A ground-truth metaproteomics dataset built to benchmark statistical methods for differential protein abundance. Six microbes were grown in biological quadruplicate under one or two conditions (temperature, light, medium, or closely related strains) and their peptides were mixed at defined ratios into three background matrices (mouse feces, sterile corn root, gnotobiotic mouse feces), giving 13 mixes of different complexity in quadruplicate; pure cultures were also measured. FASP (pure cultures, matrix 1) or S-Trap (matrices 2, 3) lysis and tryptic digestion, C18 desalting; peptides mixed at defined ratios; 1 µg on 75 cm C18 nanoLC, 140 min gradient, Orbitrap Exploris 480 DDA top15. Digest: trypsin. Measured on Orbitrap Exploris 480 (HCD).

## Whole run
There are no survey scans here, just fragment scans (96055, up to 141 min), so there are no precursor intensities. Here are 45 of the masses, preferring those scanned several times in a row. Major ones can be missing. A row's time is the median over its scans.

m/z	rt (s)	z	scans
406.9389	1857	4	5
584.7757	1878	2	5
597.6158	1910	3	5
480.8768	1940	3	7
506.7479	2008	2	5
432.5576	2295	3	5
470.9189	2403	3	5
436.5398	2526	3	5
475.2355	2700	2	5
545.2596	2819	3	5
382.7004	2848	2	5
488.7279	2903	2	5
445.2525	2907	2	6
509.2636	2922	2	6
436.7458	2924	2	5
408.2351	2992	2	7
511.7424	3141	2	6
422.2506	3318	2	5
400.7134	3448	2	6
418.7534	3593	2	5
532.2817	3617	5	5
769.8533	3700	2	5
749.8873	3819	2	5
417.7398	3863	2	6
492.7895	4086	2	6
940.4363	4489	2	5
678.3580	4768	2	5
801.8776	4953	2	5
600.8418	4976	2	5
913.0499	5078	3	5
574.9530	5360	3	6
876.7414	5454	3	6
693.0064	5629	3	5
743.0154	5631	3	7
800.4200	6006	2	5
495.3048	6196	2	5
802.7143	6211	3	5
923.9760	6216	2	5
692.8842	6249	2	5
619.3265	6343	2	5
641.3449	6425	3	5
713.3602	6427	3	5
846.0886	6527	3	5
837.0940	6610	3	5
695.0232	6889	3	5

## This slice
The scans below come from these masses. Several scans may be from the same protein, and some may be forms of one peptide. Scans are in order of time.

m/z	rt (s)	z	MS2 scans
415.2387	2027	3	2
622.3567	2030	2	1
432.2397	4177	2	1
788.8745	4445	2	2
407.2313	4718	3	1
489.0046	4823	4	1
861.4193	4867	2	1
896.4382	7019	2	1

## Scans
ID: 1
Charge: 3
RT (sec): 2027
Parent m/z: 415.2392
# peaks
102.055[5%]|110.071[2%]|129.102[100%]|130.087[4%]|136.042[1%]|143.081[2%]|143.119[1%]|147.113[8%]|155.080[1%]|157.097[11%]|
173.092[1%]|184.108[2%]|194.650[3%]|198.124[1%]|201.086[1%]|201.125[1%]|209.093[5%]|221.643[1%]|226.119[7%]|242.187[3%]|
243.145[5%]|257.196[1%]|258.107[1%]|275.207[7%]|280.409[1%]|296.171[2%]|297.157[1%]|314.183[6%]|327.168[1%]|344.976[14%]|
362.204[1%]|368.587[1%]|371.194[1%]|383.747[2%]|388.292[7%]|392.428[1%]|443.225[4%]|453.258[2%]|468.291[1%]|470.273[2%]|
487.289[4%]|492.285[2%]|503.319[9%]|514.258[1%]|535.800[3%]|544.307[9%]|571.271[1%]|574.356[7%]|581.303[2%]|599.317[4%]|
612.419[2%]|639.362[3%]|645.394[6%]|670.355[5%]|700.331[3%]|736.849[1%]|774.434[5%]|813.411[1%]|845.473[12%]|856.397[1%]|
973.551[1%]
Candidate sequences:
1. KGNVAEAAKDLK (good, 95%)
From: CRAL-TRIO domain-containing protein (CHLRE_01g055465v5, A0A2K3E8D9, Chlamydomonas reinhardtii)
Assigned peaks: {"102.055": "immonium E", "129.102": "y1-H2O", "130.087": "y1-NH3", "147.113": "y1", "242.187": "y2-H2O", "327.168": "b7-NH3++", "371.194": "b8++", "470.273": "b5", "503.319": "y4", "574.356": "y5", "581.303": "b6-H2O", "599.317": "b6", "645.394": "y6", "670.355": "b7", "774.434": "y7", "845.473": "y8"}

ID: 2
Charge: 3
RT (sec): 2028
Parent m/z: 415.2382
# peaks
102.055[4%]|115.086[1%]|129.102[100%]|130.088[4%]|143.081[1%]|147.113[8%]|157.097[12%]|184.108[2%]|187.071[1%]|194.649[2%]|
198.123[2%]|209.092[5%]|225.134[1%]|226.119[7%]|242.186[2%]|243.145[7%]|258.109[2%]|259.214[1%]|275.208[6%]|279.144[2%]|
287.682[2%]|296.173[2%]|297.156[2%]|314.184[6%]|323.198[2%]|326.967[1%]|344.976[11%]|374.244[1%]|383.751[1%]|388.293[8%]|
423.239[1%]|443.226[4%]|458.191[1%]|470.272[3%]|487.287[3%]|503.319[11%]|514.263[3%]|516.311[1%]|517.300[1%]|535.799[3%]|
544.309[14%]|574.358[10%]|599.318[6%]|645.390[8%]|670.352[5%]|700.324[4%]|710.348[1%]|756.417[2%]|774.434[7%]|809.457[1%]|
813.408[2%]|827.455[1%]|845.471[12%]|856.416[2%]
Same precursor as scan 1 and at about the same time. Shared peaks include scan 1's b6, b7, y1, y4, y5, y6, y7 and y8.
Candidate sequences:
1. KGNVAEAAKDLK (good, 85%)
2. KNGVAEAAKDLK (speculative, 5%)
3. KGNVAEAADKLK (speculative, 5%)
From: CRAL-TRIO domain-containing protein (CHLRE_01g055465v5, A0A2K3E8D9, Chlamydomonas reinhardtii)
Assigned peaks, taking the likeliest candidate: {"102.055": "immonium E", "129.102": "y1-H2O", "130.088": "y1-NH3", "147.113": "y1", "242.186": "y2-H2O", "287.682": "y5++", "323.198": "y6++", "423.239": "y8++", "470.272": "b5", "503.319": "y4", "574.358": "y5", "599.318": "b6", "645.390": "y6", "670.352": "b7", "756.417": "y7-H2O", "774.434": "y7", "827.455": "y8-H2O", "845.471": "y8"}

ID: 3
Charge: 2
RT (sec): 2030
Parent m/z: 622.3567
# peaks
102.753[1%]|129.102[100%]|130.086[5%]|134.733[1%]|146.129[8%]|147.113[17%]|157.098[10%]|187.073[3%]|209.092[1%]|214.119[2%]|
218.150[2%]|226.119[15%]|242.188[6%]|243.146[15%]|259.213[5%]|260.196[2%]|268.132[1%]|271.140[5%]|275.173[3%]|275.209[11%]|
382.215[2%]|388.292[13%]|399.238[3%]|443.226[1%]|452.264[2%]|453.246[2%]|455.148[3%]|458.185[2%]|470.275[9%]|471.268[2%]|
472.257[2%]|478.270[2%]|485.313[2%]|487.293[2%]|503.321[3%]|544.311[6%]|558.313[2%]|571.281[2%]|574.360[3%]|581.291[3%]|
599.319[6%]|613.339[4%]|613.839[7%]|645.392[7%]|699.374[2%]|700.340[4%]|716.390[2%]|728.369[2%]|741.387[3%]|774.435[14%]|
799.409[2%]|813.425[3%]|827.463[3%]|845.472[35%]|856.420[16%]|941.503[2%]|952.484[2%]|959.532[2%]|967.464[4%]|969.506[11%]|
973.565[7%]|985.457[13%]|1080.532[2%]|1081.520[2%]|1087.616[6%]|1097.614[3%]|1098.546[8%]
Same neutral mass as scan 1, at another charge and at about the same time. Shared peaks include that scan's b5, b6, y1, y4, y5, y6, y7 and y8.
Candidate sequences:
1. KGNVAEAAKDLK (good, 90%)
2. KGNVAEAADKLK (speculative, 5%)
From: CRAL-TRIO domain-containing protein (CHLRE_01g055465v5, A0A2K3E8D9, Chlamydomonas reinhardtii)
Assigned peaks, taking the likeliest candidate: {"129.102": "y1-H2O", "130.086": "y1-NH3", "147.113": "y1", "242.188": "y2-H2O", "260.196": "y2", "271.140": "internal-GNV", "382.215": "b4-NH3", "399.238": "b4", "452.264": "b5-H2O", "453.246": "b5-NH3", "470.275": "b5", "485.313": "y4-H2O", "503.321": "y4", "558.313": "y11++", "574.360": "y5", "599.319": "b6", "613.339": "precursor-H2O++", "613.839": "precursor-NH3++", "645.392": "y6", "741.387": "b8", "774.435": "y7", "827.463": "y8-H2O", "845.472": "y8", "1097.614": "b11"}

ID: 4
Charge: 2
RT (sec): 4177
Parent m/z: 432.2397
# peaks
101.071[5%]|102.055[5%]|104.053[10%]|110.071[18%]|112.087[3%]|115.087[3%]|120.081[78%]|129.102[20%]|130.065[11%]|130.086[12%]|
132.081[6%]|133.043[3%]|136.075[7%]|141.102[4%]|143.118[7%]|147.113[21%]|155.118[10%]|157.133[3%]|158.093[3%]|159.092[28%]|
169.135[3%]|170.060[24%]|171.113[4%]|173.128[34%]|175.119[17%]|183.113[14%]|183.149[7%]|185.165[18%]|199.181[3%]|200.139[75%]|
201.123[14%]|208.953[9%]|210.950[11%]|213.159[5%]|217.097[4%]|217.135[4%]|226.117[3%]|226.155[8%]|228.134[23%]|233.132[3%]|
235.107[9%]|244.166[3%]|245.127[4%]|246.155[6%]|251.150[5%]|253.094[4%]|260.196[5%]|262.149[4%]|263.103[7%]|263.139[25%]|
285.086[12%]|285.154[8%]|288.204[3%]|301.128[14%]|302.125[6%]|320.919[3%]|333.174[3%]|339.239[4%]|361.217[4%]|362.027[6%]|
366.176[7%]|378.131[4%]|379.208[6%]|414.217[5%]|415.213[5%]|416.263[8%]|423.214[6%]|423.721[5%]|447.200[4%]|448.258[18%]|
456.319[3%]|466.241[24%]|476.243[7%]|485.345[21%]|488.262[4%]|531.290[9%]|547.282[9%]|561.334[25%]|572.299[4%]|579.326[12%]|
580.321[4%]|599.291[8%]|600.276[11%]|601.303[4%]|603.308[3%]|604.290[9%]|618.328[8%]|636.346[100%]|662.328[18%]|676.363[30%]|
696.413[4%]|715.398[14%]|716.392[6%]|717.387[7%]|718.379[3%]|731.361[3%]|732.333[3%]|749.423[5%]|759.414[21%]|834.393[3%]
Candidate sequences:
1. NLGLSGFR (firm, 99%)
From: Chemotaxis protein methyltransferase (cheR1, Q1MLG9, Rhizobium johnstonii)
Assigned peaks: {"112.087": "immonium R-NH3", "120.081": "immonium F", "158.093": "y1-NH3", "175.119": "y1", "200.139": "a2", "228.134": "b2", "285.154": "b3", "379.208": "y3", "423.721": "precursor-NH3++", "466.241": "y4", "579.326": "y5", "618.328": "y6-H2O", "636.346": "y6", "749.423": "y7"}

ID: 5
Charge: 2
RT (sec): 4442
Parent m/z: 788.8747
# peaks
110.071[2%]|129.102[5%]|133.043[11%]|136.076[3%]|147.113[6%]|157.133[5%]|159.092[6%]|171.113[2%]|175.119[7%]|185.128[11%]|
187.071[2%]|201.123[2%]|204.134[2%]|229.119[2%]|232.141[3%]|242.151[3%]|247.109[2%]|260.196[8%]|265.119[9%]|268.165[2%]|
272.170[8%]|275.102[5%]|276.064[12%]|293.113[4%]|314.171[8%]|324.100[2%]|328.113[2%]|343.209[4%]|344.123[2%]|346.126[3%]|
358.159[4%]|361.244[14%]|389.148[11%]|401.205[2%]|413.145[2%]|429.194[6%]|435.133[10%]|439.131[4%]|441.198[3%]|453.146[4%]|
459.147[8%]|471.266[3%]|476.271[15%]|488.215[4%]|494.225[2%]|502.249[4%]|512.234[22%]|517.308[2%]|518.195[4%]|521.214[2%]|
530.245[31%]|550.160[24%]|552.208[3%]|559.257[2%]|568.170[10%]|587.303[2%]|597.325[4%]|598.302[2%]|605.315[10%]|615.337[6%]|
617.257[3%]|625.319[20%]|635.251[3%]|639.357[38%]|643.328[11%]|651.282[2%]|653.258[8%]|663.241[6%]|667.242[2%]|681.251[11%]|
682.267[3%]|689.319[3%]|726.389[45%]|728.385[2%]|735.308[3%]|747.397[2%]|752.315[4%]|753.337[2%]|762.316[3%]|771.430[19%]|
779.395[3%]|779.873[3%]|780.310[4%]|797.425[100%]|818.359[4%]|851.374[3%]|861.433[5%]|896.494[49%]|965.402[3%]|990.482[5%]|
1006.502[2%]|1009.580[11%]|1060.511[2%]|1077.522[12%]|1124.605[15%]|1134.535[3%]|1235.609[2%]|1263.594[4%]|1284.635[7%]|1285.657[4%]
Candidate sequences:
1. EYC(cam)DLVASPAGAAPR (firm, 99%)
From: Chemotaxis protein methyltransferase (cheR1, Q1MLG9, Rhizobium johnstonii)
Assigned peaks: {"133.043": "immonium C(cam)", "136.076": "immonium Y", "171.113": "internal-VA", "175.119": "y1", "201.123": "internal-DL-CO", "229.119": "internal-DL", "265.119": "a2", "272.170": "y2", "275.102": "b2-H2O", "276.064": "internal-C(cam)D", "293.113": "b2", "324.100": "internal-YC(cam)", "343.209": "y3", "389.148": "internal-C(cam)DL", "435.133": "b3-H2O", "439.131": "internal-YC(cam)D", "453.146": "b3", "471.266": "y5", "488.215": "internal-C(cam)DLV", "550.160": "b4-H2O", "552.208": "internal-YC(cam)DL", "568.170": "b4", "639.357": "y7", "653.258": "a5", "663.241": "b5-H2O", "681.251": "b5", "726.389": "y8", "762.316": "b6-H2O", "779.873": "precursor-H2O++", "797.425": "y9", "896.494": "y10", "1009.580": "y11", "1124.605": "y12", "1284.635": "y13"}

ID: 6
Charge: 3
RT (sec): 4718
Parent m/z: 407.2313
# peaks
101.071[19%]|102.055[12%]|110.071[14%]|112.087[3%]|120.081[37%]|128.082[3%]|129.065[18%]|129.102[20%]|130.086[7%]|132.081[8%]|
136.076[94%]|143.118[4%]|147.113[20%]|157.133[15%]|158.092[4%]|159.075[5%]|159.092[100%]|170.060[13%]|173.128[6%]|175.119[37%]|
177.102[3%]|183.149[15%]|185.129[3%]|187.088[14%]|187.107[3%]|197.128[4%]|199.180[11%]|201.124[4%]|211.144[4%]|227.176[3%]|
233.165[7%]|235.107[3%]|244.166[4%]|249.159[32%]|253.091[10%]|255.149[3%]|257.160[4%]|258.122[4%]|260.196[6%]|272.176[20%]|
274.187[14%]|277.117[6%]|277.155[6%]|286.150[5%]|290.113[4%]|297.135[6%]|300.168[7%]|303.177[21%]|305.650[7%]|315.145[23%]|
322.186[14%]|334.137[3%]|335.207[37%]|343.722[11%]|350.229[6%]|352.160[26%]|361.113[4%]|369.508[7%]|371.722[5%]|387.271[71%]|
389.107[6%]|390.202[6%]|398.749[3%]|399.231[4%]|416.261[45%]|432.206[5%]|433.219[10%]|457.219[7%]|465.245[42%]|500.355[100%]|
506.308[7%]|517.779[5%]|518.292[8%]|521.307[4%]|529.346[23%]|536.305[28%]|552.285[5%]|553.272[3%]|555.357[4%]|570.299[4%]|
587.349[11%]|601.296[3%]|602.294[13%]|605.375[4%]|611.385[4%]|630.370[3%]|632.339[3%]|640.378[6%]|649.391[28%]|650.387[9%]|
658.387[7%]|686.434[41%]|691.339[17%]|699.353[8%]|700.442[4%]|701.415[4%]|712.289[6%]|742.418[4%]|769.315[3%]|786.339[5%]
Candidate sequences:
1. DHVLPELLQR (firm, 99%)
From: Chemotaxis protein methyltransferase (cheR1, Q1MLG9, Rhizobium johnstonii)
Assigned peaks: {"101.071": "immonium Q", "102.055": "immonium E", "110.071": "immonium H", "112.087": "immonium R-NH3", "158.092": "y1-NH3", "175.119": "y1", "253.091": "b2", "286.150": "y2-NH3", "303.177": "y2", "352.160": "b3", "399.231": "y3-NH3", "416.261": "y3", "465.245": "b4", "529.346": "y4", "640.378": "y5-H2O", "658.387": "y5", "691.339": "b6"}
Likely also present: GAWIIVR (2+), giving b2 129.065, y2 274.187, b3 315.145, y3 387.271, y4 500.355, y5 686.434

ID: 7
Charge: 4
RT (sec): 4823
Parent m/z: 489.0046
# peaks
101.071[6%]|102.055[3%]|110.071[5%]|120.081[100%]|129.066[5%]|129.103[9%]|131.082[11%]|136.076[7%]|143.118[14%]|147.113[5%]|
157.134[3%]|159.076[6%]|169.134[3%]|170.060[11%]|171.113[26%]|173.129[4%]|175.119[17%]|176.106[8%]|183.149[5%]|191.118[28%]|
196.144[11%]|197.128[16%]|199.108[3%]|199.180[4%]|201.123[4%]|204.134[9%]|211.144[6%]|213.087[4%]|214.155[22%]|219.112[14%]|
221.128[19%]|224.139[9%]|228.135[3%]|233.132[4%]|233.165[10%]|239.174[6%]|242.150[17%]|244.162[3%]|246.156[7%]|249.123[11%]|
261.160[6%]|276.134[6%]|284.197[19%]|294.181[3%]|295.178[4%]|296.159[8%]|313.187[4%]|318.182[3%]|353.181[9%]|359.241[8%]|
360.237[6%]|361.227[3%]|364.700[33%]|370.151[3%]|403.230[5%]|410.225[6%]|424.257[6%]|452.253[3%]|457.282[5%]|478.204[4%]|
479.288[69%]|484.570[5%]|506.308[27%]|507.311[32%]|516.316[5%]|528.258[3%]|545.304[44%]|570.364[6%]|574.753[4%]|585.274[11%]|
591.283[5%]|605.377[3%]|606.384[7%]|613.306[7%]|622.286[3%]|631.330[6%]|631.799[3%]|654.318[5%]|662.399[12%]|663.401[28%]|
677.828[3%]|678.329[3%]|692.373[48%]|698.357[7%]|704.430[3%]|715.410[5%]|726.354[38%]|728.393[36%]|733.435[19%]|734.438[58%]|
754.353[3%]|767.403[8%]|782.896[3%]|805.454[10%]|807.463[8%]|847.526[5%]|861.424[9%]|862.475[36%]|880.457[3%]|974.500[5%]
Candidate sequences:
1. FAGLLPEGGHLYIGHSER (firm, 99%)
From: Chemotaxis protein methyltransferase (cheR1, Q1MLG9, Rhizobium johnstonii)
Assigned peaks: {"102.055": "immonium E", "110.071": "immonium H", "120.081": "immonium F", "136.076": "immonium Y", "175.119": "y1", "191.118": "a2", "219.112": "b2", "276.134": "b3", "284.197": "internal-GLL", "478.204": "internal-PEGGH", "484.570": "y13+++", "585.274": "y5", "591.283": "internal-PEGGHL", "613.306": "y11++", "677.828": "y12++", "678.329": "y12++ isotope", "698.357": "y6", "726.354": "y13++", "728.393": "b7", "767.403": "b8-H2O", "782.896": "y14++", "861.424": "y7", "974.500": "y8"}
Likely also present: QLAGVFLAR (2+), giving b2 242.150, y2 246.156, b3 313.187, y3 359.241, y4 506.308, y5 605.377, y6 662.399, y7 733.435

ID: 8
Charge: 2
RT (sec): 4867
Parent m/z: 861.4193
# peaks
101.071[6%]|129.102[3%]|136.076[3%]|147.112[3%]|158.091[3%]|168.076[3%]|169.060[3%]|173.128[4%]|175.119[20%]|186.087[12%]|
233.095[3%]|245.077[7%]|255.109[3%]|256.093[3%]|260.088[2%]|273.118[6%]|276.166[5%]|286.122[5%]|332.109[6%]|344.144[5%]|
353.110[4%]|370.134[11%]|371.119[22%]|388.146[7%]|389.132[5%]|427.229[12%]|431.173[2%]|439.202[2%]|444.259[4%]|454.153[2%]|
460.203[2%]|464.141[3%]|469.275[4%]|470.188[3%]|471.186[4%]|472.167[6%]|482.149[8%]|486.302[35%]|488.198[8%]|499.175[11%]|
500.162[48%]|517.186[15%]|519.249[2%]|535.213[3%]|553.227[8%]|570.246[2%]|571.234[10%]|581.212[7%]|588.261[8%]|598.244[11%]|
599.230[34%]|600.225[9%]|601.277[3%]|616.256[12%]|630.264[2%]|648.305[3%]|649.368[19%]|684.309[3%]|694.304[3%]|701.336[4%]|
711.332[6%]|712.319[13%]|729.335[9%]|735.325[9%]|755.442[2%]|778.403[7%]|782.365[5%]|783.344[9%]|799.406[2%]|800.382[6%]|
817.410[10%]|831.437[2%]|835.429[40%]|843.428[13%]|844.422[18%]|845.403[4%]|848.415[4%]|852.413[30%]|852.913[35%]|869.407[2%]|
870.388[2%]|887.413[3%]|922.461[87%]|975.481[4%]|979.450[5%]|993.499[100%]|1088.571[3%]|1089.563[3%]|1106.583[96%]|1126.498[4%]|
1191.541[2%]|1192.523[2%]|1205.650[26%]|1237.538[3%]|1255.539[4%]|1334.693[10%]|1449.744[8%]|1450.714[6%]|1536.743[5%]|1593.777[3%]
Candidate sequences:
1. QGSDEVLASGEYPLTR (firm, 99%)
From: Chemotaxis protein methyltransferase (cheR1, Q1MLG9, Rhizobium johnstonii)
Assigned peaks: {"101.071": "a1", "136.076": "immonium Y", "158.091": "a2", "168.076": "b2-H2O", "169.060": "b2-NH3", "175.119": "y1", "186.087": "b2", "245.077": "internal-DE", "255.109": "b3-H2O", "256.093": "b3-NH3", "260.088": "internal-GSD", "273.118": "b3", "276.166": "y2", "332.109": "internal-SDE", "344.144": "internal-DEV", "370.134": "b4-H2O", "371.119": "b4-NH3", "388.146": "b4", "389.132": "internal-GSDE", "469.275": "y4-NH3", "486.302": "y4", "499.175": "b5-H2O", "500.162": "b5-NH3", "517.186": "b5", "588.261": "a6", "598.244": "b6-H2O", "599.230": "b6-NH3", "616.256": "b6", "649.368": "y5", "711.332": "b7-H2O", "712.319": "b7-NH3", "729.335": "b7", "778.403": "y6", "782.365": "b8-H2O", "783.344": "b8-NH3", "800.382": "b8", "817.410": "y7-H2O", "835.429": "y7", "852.413": "precursor-H2O++", "852.913": "precursor-NH3++", "869.407": "b9-H2O", "870.388": "b9-NH3", "887.413": "b9", "922.461": "y8", "975.481": "y9-H2O", "993.499": "y9", "1088.571": "y10-H2O", "1089.563": "y10-NH3", "1106.583": "y10", "1205.650": "y11", "1334.693": "y12", "1536.743": "y14", "1593.777": "y15"}

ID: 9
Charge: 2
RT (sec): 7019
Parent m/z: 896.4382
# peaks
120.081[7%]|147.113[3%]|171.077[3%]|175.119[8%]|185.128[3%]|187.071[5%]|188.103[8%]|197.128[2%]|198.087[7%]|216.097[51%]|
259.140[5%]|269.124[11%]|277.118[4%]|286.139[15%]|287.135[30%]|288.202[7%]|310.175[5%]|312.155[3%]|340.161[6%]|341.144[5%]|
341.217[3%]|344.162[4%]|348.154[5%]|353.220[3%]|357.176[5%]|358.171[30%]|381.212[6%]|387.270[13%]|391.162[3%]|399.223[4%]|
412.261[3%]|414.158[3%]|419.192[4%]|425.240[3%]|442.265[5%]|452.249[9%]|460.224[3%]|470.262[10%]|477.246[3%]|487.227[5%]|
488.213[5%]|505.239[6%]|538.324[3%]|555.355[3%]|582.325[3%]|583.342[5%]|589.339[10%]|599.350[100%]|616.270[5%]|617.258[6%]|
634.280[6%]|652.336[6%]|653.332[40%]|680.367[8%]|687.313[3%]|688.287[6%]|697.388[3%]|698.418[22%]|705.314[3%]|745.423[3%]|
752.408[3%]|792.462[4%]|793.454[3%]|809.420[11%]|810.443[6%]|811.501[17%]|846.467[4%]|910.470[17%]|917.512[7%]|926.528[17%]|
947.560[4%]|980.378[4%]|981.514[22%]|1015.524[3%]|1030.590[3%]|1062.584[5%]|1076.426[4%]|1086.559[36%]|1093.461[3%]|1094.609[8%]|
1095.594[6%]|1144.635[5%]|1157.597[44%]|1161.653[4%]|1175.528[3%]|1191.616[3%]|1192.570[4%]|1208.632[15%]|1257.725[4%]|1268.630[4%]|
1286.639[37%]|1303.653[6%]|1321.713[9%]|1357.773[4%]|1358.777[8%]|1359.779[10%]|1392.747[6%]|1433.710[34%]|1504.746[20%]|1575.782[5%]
Candidate sequences: unassigned
A peptide near this m/z would explain some peaks: EGVLALNLATGVPM(ox)VYK (2+), giving y1 147.113, b2 187.071, b3 286.139, y2 310.175, b4 399.223, b5 470.262, b6 583.342, y5 653.332, b7 697.388, y7 809.420, y8 910.470, y9 981.514, y11 1208.632, y12 1321.713, y13 1392.747

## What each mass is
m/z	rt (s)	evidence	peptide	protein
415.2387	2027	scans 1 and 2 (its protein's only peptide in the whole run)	KGNVAEAAKDLK	CRAL-TRIO domain-containing protein (A0A2K3E8D9) (rests on one peptide)
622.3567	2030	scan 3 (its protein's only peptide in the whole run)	KGNVAEAAKDLK	CRAL-TRIO domain-containing protein (A0A2K3E8D9) (rests on one peptide)
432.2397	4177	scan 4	NLGLSGFR	cheR1
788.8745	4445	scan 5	EYC(cam)DLVASPAGAAPR	cheR1
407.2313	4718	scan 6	DHVLPELLQR	cheR1
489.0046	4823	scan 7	FAGLLPEGGHLYIGHSER	cheR1
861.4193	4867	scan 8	QGSDEVLASGEYPLTR	cheR1
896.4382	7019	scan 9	unlabelled	-

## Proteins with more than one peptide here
- Scans 4, 5, 6, 7 and 8: 5 peptides of Chemotaxis protein methyltransferase (cheR1, Q1MLG9, Rhizobium johnstonii). These scans cover residues 11-26, 62-84, 110-119 and 257-274 of its 302 residues.